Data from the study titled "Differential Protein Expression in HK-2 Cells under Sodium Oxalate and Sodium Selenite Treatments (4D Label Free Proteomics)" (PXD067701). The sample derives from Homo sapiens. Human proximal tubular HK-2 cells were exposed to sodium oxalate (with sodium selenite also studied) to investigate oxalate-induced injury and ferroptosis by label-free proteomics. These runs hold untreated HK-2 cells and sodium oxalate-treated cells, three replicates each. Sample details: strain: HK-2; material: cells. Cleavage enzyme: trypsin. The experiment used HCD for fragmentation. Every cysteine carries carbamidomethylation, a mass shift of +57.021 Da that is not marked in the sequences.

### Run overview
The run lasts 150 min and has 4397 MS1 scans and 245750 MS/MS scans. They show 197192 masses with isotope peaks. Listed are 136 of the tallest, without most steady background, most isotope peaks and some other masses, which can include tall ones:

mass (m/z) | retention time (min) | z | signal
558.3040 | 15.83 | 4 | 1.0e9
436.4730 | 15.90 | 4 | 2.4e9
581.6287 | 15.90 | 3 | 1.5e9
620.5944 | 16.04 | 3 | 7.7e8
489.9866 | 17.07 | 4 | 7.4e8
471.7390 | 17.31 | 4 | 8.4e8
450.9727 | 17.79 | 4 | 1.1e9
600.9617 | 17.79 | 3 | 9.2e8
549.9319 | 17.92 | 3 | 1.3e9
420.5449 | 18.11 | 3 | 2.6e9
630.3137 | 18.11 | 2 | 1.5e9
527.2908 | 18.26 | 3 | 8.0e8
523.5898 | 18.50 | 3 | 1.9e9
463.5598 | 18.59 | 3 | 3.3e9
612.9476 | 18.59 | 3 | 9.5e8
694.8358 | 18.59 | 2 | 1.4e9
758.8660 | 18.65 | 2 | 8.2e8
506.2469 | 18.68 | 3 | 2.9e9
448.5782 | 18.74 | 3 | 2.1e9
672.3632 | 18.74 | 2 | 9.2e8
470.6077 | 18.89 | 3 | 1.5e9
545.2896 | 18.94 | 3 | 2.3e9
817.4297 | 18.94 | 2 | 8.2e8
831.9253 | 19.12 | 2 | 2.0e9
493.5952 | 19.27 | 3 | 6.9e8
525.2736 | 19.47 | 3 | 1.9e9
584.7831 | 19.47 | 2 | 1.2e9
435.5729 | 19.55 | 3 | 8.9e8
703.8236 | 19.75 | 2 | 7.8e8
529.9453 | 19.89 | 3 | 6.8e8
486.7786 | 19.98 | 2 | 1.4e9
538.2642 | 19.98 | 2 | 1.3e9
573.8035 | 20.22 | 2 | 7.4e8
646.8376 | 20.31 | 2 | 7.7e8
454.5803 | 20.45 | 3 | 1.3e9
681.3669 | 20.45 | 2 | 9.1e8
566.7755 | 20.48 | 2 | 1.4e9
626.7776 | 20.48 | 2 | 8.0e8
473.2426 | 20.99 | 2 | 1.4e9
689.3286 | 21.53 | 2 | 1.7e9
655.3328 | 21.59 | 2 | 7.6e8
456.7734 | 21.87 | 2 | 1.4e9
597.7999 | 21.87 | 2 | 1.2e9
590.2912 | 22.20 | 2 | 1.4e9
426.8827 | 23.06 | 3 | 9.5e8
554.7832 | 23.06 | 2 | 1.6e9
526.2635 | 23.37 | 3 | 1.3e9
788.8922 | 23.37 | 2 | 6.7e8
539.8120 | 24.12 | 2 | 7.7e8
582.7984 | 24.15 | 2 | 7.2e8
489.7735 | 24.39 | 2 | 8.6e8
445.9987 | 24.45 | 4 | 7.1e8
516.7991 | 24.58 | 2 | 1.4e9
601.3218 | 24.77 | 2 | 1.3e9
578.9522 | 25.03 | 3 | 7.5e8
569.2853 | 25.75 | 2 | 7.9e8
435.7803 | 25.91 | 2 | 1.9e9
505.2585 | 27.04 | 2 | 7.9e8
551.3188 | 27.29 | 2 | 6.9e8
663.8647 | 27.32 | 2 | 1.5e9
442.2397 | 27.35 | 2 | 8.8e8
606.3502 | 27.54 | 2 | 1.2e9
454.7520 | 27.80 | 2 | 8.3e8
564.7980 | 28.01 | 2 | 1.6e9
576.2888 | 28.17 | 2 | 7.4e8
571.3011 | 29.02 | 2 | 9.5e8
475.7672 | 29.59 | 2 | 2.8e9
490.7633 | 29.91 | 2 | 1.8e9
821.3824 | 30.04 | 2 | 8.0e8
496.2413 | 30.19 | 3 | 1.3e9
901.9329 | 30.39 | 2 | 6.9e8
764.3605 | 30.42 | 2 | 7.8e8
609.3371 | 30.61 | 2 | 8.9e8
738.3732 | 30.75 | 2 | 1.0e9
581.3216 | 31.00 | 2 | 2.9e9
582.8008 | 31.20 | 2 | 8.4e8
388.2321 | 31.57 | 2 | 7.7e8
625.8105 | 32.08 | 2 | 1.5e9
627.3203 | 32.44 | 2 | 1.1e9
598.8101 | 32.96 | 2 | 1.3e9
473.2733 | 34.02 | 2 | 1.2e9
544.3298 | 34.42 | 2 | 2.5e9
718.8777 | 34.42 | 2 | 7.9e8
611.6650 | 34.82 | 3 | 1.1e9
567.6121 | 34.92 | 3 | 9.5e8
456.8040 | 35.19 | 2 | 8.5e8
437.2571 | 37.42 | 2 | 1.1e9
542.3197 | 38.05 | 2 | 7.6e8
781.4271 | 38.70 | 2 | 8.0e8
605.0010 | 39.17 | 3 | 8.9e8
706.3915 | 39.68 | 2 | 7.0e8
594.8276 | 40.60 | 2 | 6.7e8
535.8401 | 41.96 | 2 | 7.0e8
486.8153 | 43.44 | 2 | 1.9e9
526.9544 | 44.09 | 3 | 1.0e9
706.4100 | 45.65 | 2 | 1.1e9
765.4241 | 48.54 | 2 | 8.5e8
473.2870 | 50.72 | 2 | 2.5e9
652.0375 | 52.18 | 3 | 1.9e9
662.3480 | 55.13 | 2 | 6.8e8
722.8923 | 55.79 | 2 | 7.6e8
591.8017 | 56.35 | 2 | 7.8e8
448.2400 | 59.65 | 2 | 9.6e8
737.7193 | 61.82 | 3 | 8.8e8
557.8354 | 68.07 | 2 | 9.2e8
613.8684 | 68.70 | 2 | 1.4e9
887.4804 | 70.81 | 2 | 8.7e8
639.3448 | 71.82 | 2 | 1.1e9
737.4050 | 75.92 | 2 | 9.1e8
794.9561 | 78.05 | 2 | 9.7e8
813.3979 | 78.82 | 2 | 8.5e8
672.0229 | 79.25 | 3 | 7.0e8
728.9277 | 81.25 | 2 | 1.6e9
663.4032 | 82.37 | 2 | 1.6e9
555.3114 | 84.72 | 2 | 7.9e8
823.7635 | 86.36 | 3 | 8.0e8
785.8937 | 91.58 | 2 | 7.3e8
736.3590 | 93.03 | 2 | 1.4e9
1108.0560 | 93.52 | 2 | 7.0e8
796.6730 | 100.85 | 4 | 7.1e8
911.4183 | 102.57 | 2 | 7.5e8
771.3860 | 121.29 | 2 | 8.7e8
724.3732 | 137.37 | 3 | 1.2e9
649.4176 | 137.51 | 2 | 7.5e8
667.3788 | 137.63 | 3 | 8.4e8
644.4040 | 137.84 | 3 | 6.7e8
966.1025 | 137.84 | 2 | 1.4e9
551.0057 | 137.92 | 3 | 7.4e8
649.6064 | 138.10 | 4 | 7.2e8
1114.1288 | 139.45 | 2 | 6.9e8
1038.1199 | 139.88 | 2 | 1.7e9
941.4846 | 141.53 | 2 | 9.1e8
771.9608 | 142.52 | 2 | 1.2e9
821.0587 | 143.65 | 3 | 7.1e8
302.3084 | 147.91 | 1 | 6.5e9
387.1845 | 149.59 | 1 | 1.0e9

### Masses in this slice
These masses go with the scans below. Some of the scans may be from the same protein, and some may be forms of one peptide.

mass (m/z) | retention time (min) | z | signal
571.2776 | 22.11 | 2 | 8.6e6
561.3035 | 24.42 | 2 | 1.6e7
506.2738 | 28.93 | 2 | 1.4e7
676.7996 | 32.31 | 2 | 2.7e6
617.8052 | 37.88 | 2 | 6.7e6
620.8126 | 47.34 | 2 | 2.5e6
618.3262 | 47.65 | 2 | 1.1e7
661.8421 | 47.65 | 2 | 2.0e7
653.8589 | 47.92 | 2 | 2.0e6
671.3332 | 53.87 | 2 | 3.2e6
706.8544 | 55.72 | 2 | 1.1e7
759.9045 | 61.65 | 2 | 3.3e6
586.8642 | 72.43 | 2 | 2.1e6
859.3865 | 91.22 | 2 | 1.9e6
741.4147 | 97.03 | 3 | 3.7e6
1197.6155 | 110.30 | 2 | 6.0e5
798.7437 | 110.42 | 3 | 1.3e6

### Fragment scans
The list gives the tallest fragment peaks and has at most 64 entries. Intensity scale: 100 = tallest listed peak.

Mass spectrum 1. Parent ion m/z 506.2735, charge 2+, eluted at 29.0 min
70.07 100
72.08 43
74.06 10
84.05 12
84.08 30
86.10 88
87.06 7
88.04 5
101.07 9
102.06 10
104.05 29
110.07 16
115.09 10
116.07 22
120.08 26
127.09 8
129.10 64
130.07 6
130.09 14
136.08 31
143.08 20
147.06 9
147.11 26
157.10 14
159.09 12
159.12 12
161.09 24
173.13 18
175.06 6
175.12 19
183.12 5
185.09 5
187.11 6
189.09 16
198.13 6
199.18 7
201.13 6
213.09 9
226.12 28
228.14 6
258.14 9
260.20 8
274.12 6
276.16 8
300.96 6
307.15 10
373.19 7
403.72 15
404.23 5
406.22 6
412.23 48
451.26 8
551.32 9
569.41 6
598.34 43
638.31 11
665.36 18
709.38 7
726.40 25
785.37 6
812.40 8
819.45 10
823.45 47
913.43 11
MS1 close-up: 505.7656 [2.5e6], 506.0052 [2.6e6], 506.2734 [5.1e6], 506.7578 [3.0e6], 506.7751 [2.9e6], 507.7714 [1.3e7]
Proposed sequence: STPQFLYR, probability 99%
From: Derlin-1 (DERL1, Q9BUN8)
What each peak is:
m/z 70.07: imm. P
m/z 74.06: imm. T
m/z 84.05: imm. Q-NH3
m/z 86.10: imm. L/I
m/z 101.07: imm. Q
m/z 120.08: imm. F
m/z 136.08: imm. Y
m/z 161.09: a2
m/z 175.12: y1
m/z 189.09: b2
m/z 198.13: PQ-CO internal
m/z 226.12: PQ internal
m/z 258.14: a3
m/z 373.19: PQF internal
m/z 403.72: y6-NH3²⁺
m/z 412.23: y6²⁺
m/z 598.34: y4
m/z 709.38: y5-NH3
m/z 726.40: y5
m/z 823.45: y6

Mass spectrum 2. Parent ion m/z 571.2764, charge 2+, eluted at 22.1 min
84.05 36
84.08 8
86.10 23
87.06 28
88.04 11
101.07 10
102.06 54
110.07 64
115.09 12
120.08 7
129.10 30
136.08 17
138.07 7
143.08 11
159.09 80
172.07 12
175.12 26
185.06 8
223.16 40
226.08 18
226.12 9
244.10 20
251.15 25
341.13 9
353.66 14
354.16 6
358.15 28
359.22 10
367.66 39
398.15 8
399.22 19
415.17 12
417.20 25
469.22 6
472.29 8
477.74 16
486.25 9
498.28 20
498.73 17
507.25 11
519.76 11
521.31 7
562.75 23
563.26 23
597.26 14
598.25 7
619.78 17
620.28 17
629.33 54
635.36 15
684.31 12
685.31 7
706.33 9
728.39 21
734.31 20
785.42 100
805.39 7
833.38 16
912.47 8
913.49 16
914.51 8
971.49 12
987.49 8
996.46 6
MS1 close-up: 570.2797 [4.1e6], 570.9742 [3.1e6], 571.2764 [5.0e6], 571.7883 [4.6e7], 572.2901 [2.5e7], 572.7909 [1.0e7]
Proposed sequence: DNGGYYISPR, probability 50%
From: Tyrosine-protein kinase Lyn (LYN, P07948), if the peptide is right
What each peak is:
m/z 86.10: imm. L/I
m/z 87.06: imm. N
m/z 88.04: a1
m/z 136.08: imm. Y
m/z 175.12: y1
m/z 472.29: y4
m/z 562.75: p-NH3²⁺
m/z 635.36: y5
m/z 912.47: y8

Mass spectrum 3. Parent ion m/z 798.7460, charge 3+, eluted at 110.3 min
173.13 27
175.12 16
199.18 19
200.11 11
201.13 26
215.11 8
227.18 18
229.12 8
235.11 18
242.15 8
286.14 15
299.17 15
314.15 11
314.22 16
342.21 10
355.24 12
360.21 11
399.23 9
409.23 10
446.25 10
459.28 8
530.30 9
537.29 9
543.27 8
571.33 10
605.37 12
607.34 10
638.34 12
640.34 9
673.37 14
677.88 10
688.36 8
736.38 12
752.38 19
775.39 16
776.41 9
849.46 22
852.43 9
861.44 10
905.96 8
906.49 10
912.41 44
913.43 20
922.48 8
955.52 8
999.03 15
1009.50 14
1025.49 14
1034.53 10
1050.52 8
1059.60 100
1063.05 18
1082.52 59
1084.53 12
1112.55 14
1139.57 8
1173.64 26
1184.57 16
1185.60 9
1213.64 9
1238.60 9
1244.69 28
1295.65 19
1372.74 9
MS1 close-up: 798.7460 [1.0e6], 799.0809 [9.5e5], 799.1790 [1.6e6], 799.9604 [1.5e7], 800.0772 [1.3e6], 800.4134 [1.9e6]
Proposed sequence: GAFGLQVPSELGGVGLCNTQYAR, probability 90%
From: Very long-chain specific acyl-CoA dehydrogenase, mitochondrial (ACADVL, P49748)
What each peak is:
m/z 175.12: y1
m/z 299.17: GLQ internal
m/z 409.23: y3
m/z 446.25: b5
m/z 537.29: y4
m/z 638.34: y5
m/z 673.37: b7
m/z 752.38: y6
m/z 852.43: y16-H2O²⁺
m/z 861.44: y16²⁺
m/z 912.41: y7
m/z 1025.49: y8
m/z 1082.52: y9
m/z 1139.57: b12-NH3
m/z 1213.64: b13
m/z 1238.60: y11
m/z 1295.65: y12

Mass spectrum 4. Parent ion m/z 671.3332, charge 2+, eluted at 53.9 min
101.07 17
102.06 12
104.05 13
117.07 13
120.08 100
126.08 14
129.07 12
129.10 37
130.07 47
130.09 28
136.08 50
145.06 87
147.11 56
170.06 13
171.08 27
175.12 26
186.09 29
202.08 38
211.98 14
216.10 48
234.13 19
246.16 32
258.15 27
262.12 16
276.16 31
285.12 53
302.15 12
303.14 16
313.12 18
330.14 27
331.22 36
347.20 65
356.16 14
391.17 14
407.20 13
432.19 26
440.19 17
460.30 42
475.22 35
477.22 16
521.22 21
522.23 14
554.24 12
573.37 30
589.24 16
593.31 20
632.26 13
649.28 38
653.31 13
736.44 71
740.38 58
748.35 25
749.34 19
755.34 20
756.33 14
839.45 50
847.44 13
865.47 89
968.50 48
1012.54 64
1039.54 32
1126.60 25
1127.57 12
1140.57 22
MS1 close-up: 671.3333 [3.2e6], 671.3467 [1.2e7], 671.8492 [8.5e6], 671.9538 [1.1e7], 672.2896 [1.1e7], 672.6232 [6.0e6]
Proposed sequence: SNTAEVFFDGVR, probability 99%
From: Very long-chain specific acyl-CoA dehydrogenase, mitochondrial (ACADVL, P49748)
What each peak is:
m/z 102.06: imm. E
m/z 120.08: imm. F
m/z 175.12: y1
m/z 202.08: b2
m/z 285.12: b3-H2O
m/z 303.14: b3
m/z 331.22: y3
m/z 356.16: b4-H2O
m/z 593.31: y5
m/z 740.38: y6
m/z 749.34: b7
m/z 839.45: y7
m/z 968.50: y8
m/z 1039.54: y9
m/z 1140.57: y10

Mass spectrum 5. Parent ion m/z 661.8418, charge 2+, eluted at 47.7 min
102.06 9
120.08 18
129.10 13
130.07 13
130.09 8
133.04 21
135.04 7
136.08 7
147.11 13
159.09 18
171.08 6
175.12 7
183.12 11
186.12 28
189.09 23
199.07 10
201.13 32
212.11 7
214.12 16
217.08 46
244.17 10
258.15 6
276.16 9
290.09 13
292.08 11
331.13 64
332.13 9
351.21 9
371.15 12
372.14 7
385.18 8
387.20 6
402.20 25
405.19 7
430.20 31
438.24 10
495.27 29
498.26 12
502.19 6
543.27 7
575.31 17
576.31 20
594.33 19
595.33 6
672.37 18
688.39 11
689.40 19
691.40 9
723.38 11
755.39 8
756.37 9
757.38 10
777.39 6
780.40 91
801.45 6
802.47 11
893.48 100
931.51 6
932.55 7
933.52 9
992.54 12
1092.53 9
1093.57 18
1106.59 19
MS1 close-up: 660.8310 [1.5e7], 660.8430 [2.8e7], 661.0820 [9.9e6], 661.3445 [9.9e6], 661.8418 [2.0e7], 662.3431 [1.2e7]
Proposed sequence: SENVLGEVGSGFK, probability 99%
From: Very long-chain specific acyl-CoA dehydrogenase, mitochondrial (ACADVL, P49748)
What each peak is:
m/z 102.06: imm. E
m/z 120.08: imm. F
m/z 129.10: y1-H2O
m/z 130.09: y1-NH3
m/z 147.11: y1
m/z 186.12: NV-CO internal
m/z 189.09: a2
m/z 199.07: b2-H2O
m/z 214.12: NV internal
m/z 217.08: b2
m/z 331.13: b3
m/z 351.21: y3
m/z 402.20: a4
m/z 430.20: b4
m/z 438.24: y4
m/z 495.27: y5
m/z 576.31: y6-H2O
m/z 594.33: y6
m/z 723.38: y7
m/z 780.40: y8
m/z 893.48: y9
m/z 992.54: y10
m/z 1106.59: y11

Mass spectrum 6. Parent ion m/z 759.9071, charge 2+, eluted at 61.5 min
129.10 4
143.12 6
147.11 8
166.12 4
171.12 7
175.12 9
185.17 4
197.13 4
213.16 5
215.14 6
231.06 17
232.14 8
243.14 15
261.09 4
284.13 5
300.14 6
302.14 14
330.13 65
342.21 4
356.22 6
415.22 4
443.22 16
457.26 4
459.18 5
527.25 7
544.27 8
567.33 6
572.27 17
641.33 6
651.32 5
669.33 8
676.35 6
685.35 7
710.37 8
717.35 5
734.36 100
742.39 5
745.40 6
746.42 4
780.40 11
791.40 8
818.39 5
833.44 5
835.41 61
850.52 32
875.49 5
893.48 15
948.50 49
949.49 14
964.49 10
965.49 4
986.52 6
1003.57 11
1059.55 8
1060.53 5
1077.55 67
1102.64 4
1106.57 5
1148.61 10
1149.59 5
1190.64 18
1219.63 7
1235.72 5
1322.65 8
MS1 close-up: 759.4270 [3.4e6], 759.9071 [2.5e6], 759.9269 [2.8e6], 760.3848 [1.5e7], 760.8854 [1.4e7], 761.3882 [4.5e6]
Compared with scan 5, the neutral mass is about 196.13 Da heavier. Recurring here: that scan's y1, y8, y9 and y11. Shifted by that mass: that scan's b3 to 527.25 (b5 here).
Proposed sequence: VPSENVLGEVGSGFK, probability 90%
From: Very long-chain specific acyl-CoA dehydrogenase, mitochondrial (ACADVL, P49748)
What each peak is:
m/z 129.10: y1-H2O
m/z 147.11: y1
m/z 197.13: b2
m/z 527.25: b5
m/z 710.37: y14²⁺
m/z 780.40: y8
m/z 893.48: y9
m/z 1106.57: y11
m/z 1322.65: y13

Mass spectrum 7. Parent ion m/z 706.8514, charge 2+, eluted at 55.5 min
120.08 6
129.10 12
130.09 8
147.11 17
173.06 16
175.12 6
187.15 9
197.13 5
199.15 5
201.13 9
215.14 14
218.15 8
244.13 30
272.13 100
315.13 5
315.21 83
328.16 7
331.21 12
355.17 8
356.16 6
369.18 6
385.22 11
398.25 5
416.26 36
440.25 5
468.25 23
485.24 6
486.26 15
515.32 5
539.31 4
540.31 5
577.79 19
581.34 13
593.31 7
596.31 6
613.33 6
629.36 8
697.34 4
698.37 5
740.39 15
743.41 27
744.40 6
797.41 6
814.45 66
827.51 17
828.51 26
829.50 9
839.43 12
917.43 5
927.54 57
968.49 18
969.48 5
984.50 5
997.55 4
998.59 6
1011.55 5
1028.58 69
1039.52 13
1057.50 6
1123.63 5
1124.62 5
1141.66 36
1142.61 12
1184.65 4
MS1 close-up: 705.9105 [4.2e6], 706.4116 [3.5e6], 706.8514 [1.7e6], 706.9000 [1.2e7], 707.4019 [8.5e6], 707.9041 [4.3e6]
Relative to scan 4, the neutral mass is about 71.04 Da heavier. Shared peaks include that scan's y1, y3, y5, y6, y7, y8 and y9.
Proposed sequence: ASNTAEVFFDGVR, probability 90%
From: Very long-chain specific acyl-CoA dehydrogenase, mitochondrial (ACADVL, P49748)
What each peak is:
m/z 120.08: imm. F
m/z 175.12: y1
m/z 331.21: y3
m/z 356.16: b4-H2O
m/z 593.31: y5
m/z 740.39: y6
m/z 839.43: y7
m/z 968.49: y8
m/z 1039.52: y9
Another precursor seems to contribute: DGVLTLANNVTPAK, charge 2, m/z 706.90; its peaks: y1 147.11, b2 173.06, y2 218.15, b3 272.13, y3 315.21, b4 385.22, y4 416.26, b5 486.26, y5 515.32, y7 743.41, y8 814.45, y9 927.54, y10 1028.58

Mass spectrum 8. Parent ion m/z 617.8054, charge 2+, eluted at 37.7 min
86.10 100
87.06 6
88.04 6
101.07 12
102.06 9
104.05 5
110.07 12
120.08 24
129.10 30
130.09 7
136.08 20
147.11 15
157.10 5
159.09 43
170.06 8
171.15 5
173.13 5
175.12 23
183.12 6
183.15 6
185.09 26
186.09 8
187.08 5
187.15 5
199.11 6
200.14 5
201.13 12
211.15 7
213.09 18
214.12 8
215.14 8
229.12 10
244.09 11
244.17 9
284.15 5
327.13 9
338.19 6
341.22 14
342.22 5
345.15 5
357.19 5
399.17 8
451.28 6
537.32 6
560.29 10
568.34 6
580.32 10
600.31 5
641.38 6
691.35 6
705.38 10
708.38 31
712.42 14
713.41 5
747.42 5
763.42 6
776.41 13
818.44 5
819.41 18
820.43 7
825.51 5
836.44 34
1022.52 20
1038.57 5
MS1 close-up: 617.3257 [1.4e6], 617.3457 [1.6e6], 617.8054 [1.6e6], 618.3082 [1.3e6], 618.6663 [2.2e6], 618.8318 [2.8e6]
Proposed sequence: DPWQQELYR, probability 99%
From: Very long-chain specific acyl-CoA dehydrogenase, mitochondrial (ACADVL, P49748)
What each peak is:
m/z 86.10: imm. L/I
m/z 88.04: a1
m/z 101.07: imm. Q
m/z 102.06: imm. E
m/z 136.08: imm. Y
m/z 159.09: imm. W
m/z 175.12: y1
m/z 185.09: a2
m/z 213.09: b2
m/z 399.17: b3
m/z 451.28: y3
m/z 560.29: y8²⁺
m/z 580.32: y4
m/z 691.35: y5-NH3
m/z 708.38: y5
m/z 819.41: y6-NH3
m/z 836.44: y6
m/z 1022.52: y7

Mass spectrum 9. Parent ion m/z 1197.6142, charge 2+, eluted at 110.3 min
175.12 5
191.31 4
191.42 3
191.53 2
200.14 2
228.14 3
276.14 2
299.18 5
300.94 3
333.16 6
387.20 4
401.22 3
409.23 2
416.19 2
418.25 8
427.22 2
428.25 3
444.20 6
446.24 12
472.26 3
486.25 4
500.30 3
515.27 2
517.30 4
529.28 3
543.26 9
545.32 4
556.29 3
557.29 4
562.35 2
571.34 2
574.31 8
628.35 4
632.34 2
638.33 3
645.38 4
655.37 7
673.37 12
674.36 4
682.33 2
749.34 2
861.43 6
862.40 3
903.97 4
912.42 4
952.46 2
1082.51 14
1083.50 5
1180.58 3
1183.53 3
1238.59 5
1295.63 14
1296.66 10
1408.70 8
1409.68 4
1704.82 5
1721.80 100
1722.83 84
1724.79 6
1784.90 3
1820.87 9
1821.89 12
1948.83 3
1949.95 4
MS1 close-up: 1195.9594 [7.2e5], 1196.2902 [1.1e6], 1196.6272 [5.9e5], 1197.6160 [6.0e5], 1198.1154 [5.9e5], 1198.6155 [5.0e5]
Same neutral mass as scan 3, in a different charge state and at about the same time. The peaks in common include that scan's y1, y3, y5, y7, y9, y11, y12 and y16²⁺.
Proposed sequence: GAFGLQVPSELGGVGLCNTQYAR, probability 99%
From: Very long-chain specific acyl-CoA dehydrogenase, mitochondrial (ACADVL, P49748)
What each peak is:
m/z 175.12: y1
m/z 200.14: QV-CO internal
m/z 228.14: QV internal
m/z 276.14: b3
m/z 299.18: GLQ internal
m/z 333.16: b4
m/z 409.23: y3
m/z 418.25: a5
m/z 446.24: b5
m/z 556.29: b6-H2O
m/z 574.31: b6
m/z 638.33: y5
m/z 655.37: b7-H2O
m/z 673.37: b7
m/z 861.43: y16²⁺
m/z 912.42: y7
m/z 1082.51: y9
m/z 1238.59: y11
m/z 1295.63: y12
m/z 1408.70: y13
m/z 1704.82: y16-NH3
m/z 1820.87: y17

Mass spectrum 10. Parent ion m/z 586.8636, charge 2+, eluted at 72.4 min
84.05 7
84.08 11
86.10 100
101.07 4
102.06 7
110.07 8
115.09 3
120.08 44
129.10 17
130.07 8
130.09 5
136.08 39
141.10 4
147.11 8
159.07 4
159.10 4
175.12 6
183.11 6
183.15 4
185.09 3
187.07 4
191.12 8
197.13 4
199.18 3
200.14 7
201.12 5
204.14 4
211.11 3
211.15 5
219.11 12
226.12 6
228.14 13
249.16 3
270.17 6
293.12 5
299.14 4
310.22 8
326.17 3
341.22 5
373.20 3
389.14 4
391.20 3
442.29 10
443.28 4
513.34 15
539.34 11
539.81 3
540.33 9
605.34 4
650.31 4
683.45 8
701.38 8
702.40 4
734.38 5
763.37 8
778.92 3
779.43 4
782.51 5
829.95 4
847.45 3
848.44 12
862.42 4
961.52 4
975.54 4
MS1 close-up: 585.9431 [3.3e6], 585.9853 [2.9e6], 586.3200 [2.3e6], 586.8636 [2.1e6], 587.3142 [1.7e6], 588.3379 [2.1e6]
Proposed sequence: FAATVAVPLVGK, probability 80%
From: Derlin-1 (DERL1, Q9BUN8), if the peptide is right
What each peak is:
m/z 84.08: imm. K-NH3
m/z 86.10: imm. L/I
m/z 120.08: imm. F
m/z 129.10: y1-H2O
m/z 130.09: y1-NH3
m/z 147.11: y1
m/z 183.11: TV-H2O internal
m/z 191.12: a2
m/z 197.13: VP internal
m/z 201.12: TV internal
m/z 204.14: y2
m/z 211.15: PL internal
m/z 219.11: b2
m/z 310.22: VPL internal
m/z 391.20: b4
m/z 442.29: y9²⁺
m/z 513.34: y5
m/z 683.45: y7

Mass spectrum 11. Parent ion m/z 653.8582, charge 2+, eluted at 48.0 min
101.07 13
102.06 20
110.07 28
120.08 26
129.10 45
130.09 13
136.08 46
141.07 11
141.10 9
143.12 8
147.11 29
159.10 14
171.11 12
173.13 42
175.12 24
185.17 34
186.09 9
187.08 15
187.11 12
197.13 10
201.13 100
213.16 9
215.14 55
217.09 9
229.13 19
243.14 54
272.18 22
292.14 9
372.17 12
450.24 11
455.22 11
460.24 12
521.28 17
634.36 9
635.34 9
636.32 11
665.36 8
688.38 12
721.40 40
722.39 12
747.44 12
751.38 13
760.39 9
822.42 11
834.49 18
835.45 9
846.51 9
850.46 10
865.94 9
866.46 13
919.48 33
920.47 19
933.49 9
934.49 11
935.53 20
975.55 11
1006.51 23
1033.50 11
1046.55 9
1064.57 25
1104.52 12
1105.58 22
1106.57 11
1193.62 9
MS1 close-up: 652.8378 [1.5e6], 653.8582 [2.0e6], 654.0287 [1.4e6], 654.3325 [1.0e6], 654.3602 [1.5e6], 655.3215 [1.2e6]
Proposed sequence: IEETISIAMATK, probability 99%
From: Golgi SNAP receptor complex member 1 (GOSR1, O95249)
What each peak is:
m/z 102.06: imm. E
m/z 129.10: y1-H2O
m/z 130.09: y1-NH3
m/z 147.11: y1
m/z 215.14: a2
m/z 243.14: b2
m/z 372.17: b3
m/z 450.24: y4
m/z 455.22: b4-H2O
m/z 521.28: y5
m/z 634.36: y6
m/z 721.40: y7
m/z 834.49: y8
m/z 935.53: y9
m/z 1046.55: y10-H2O
m/z 1064.57: y10
m/z 1193.62: y11

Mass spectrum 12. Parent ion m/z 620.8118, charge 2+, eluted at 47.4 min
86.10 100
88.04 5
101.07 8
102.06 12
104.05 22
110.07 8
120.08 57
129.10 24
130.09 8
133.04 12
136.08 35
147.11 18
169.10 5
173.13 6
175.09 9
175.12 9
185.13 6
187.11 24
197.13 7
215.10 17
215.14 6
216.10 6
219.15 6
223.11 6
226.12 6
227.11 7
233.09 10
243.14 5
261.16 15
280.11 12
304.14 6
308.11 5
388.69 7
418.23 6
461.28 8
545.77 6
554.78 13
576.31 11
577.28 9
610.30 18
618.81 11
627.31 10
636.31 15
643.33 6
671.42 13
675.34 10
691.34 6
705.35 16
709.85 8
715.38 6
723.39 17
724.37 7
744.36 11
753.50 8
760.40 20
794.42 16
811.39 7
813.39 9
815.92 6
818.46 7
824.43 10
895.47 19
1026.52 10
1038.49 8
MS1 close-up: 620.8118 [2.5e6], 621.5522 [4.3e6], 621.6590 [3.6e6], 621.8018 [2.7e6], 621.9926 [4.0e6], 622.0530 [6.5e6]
Proposed sequence: DVMTALSQGYR, probability 99%
From: Tyrosine-protein kinase Lyn (LYN, P07948)
What each peak is:
m/z 86.10: imm. L/I
m/z 88.04: a1
m/z 101.07: imm. Q
m/z 104.05: imm. M
m/z 136.08: imm. Y
m/z 175.12: y1
m/z 187.11: a2
m/z 215.10: b2
m/z 554.78: y10-NH3²⁺
m/z 610.30: y5
m/z 723.39: y6
m/z 794.42: y7
m/z 895.47: y8
m/z 1026.52: y9

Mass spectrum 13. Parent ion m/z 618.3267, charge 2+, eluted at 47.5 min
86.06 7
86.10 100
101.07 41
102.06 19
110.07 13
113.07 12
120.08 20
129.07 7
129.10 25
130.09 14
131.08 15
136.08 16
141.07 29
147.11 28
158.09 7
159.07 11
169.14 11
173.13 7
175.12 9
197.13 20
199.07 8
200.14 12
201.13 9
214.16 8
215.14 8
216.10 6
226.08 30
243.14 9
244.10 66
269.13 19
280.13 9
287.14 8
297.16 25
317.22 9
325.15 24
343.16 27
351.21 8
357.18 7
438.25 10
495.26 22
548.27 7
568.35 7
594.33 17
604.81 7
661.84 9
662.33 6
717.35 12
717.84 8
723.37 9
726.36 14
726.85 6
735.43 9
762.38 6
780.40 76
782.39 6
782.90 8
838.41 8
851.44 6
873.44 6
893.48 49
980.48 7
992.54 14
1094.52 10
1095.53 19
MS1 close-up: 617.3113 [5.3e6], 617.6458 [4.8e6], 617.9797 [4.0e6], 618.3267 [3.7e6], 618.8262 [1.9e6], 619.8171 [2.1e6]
Against scan 5, this peptide measures about 87.03 Da lighter. Recurring here: that scan's y3, y4, y5, y6, y7, y8, y9 and y10. Moved by the same mass: scan 5's b3 to 244.10 (b2 here), b4 to 343.16 (b3 here).
Proposed sequence: ENVLGEVGSGFK, probability 99%
From: Very long-chain specific acyl-CoA dehydrogenase, mitochondrial (ACADVL, P49748)
What each peak is:
m/z 86.10: imm. L/I
m/z 102.06: a1
m/z 120.08: imm. F
m/z 129.10: y1-H2O
m/z 130.09: y1-NH3
m/z 147.11: y1
m/z 216.10: a2
m/z 226.08: b2-H2O
m/z 244.10: b2
m/z 325.15: b3-H2O
m/z 343.16: b3
m/z 351.21: y3
m/z 438.25: y4
m/z 495.26: y5
m/z 594.33: y6
m/z 723.37: y7
m/z 762.38: y8-H2O
m/z 780.40: y8
m/z 893.48: y9
m/z 992.54: y10

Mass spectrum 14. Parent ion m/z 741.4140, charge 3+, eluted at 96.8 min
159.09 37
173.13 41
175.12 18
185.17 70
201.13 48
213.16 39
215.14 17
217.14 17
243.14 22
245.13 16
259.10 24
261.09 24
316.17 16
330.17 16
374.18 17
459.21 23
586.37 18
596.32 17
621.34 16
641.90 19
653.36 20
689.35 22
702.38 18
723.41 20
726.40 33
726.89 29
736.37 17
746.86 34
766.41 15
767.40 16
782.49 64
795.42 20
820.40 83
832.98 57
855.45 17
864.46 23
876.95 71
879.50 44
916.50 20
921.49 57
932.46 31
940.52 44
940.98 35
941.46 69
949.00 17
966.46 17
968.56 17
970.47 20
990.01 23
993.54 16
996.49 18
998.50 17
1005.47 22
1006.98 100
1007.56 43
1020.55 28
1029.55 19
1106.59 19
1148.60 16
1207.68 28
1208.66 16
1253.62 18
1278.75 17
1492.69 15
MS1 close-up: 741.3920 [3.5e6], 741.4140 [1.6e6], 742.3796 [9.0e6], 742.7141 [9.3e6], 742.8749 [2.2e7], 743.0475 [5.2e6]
Proposed sequence: SLEEVPFAAASIGQVHQGLLR, probability 90%
From: Atypical kinase COQ8B, mitochondrial (COQ8B, Q96D53)
What each peak is:
m/z 173.13: a2
m/z 175.12: y1
m/z 201.13: b2
m/z 330.17: b3
m/z 459.21: b4
m/z 586.37: y5
m/z 832.98: y16²⁺
m/z 855.45: b8-H2O
m/z 1007.56: y9
m/z 1207.68: y11
m/z 1278.75: y12

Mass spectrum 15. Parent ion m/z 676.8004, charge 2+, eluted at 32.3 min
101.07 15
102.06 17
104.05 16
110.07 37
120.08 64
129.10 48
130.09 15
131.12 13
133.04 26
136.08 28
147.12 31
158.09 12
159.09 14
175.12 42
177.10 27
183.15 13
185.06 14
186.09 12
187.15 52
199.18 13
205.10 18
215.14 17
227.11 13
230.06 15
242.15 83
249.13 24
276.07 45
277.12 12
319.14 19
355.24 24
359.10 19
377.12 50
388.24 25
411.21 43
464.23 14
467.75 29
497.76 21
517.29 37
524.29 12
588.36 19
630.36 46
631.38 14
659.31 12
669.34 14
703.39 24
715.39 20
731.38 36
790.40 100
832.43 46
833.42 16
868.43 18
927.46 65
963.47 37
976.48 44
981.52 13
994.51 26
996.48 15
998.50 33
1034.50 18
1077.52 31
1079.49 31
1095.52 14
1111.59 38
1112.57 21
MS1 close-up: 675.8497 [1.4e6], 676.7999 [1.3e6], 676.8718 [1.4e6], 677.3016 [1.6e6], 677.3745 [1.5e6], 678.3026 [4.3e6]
Proposed sequence: CDTWCIEAAAR, probability 99%
From: Very long-chain specific acyl-CoA dehydrogenase, mitochondrial (ACADVL, P49748)
What each peak is:
m/z 102.06: imm. E
m/z 133.04: a1
m/z 158.09: y1-NH3
m/z 159.09: imm. W
m/z 175.12: y1
m/z 276.07: b2
m/z 359.10: b3-H2O
m/z 377.12: b3
m/z 388.24: y4
m/z 630.36: y6
m/z 790.40: y7
m/z 976.48: y8
m/z 1077.52: y9

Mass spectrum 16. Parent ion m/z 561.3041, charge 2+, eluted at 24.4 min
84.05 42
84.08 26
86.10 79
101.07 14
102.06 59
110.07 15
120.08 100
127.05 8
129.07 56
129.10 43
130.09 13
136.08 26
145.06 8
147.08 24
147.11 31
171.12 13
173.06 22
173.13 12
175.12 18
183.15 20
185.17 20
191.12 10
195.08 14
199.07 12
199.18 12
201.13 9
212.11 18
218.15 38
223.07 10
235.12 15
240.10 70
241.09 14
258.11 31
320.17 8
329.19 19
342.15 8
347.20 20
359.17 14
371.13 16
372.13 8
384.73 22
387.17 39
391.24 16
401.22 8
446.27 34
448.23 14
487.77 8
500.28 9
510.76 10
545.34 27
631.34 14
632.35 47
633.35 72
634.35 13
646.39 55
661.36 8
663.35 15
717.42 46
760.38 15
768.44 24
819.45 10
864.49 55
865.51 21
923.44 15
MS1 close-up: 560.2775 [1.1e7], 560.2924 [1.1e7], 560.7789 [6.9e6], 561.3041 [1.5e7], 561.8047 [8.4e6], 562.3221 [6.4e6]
Proposed sequence: EQFATVVEAK, probability 99%
From: Very long-chain specific acyl-CoA dehydrogenase, mitochondrial (ACADVL, P49748)
What each peak is:
m/z 84.05: imm. E-H2O
m/z 84.08: imm. K-NH3
m/z 101.07: imm. Q
m/z 102.06: a1
m/z 120.08: imm. F
m/z 129.10: y1-H2O
m/z 130.09: y1-NH3
m/z 147.11: y1
m/z 201.13: y2-NH3
m/z 218.15: y2
m/z 240.10: b2-H2O
m/z 258.11: b2
m/z 329.19: y3-H2O
m/z 347.20: y3
m/z 387.17: b3-H2O
m/z 446.27: y4
m/z 487.77: y9-H2O²⁺
m/z 545.34: y5
m/z 646.39: y6
m/z 717.42: y7
m/z 864.49: y8

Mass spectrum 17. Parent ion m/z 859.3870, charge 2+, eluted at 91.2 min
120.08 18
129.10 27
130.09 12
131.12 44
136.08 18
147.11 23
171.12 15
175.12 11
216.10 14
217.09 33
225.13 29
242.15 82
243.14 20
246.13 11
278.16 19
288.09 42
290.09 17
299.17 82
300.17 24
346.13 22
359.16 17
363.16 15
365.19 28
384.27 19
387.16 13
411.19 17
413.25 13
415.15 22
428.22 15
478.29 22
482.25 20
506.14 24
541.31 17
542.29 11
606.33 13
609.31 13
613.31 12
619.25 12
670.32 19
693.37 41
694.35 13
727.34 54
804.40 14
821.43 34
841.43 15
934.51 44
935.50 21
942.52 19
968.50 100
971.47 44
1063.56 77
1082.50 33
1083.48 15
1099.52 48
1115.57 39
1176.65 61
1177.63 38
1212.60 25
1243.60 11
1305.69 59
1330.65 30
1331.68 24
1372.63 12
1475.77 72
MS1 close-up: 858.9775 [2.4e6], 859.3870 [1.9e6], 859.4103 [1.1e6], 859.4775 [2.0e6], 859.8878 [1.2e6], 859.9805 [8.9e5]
Proposed sequence: TDECIQIMGGMGFMK, probability 99%
From: Very long-chain specific acyl-CoA dehydrogenase, mitochondrial (ACADVL, P49748)
What each peak is:
m/z 120.08: imm. F
m/z 129.10: y1-H2O
m/z 130.09: y1-NH3
m/z 147.11: y1
m/z 217.09: b2
m/z 278.16: y2
m/z 346.13: b3
m/z 482.25: y4
m/z 619.25: b5
m/z 670.32: y6
m/z 727.34: y7
m/z 971.47: y9
m/z 1082.50: y10-NH3
m/z 1099.52: y10
m/z 1212.60: y11
m/z 1372.63: y12

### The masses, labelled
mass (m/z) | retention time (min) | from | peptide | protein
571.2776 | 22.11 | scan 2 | DNGGYYISPR (uncertain) | LYN, if the peptide is right
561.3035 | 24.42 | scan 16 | EQFATVVEAK | ACADVL
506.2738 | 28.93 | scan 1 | STPQFLYR | DERL1
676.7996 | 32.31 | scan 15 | CDTWCIEAAAR | ACADVL
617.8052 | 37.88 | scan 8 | DPWQQELYR | ACADVL
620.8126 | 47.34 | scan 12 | DVMTALSQGYR | LYN
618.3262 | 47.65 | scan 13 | ENVLGEVGSGFK | ACADVL
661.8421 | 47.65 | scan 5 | SENVLGEVGSGFK | ACADVL
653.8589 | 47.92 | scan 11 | IEETISIAMATK | GOSR1
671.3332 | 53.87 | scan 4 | SNTAEVFFDGVR | ACADVL
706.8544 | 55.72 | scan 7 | ASNTAEVFFDGVR | ACADVL
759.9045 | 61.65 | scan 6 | VPSENVLGEVGSGFK | ACADVL
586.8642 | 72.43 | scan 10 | FAATVAVPLVGK (uncertain) | DERL1, if the peptide is right
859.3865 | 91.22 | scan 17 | TDECIQIMGGMGFMK | ACADVL
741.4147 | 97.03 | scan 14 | SLEEVPFAAASIGQVHQGLLR | COQ8B
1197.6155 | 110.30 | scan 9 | GAFGLQVPSELGGVGLCNTQYAR | ACADVL
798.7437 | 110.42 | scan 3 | GAFGLQVPSELGGVGLCNTQYAR | ACADVL

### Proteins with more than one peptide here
- Scans 3, 4, 5, 6, 7, 8, 9, 13, 15, 16 and 17: 10 peptides of Very long-chain specific acyl-CoA dehydrogenase, mitochondrial (ACADVL, P49748). These scans cover residues 140-162, 304-331, 430-444, 541-550, 603-613 and 624-632 of its 655 residues.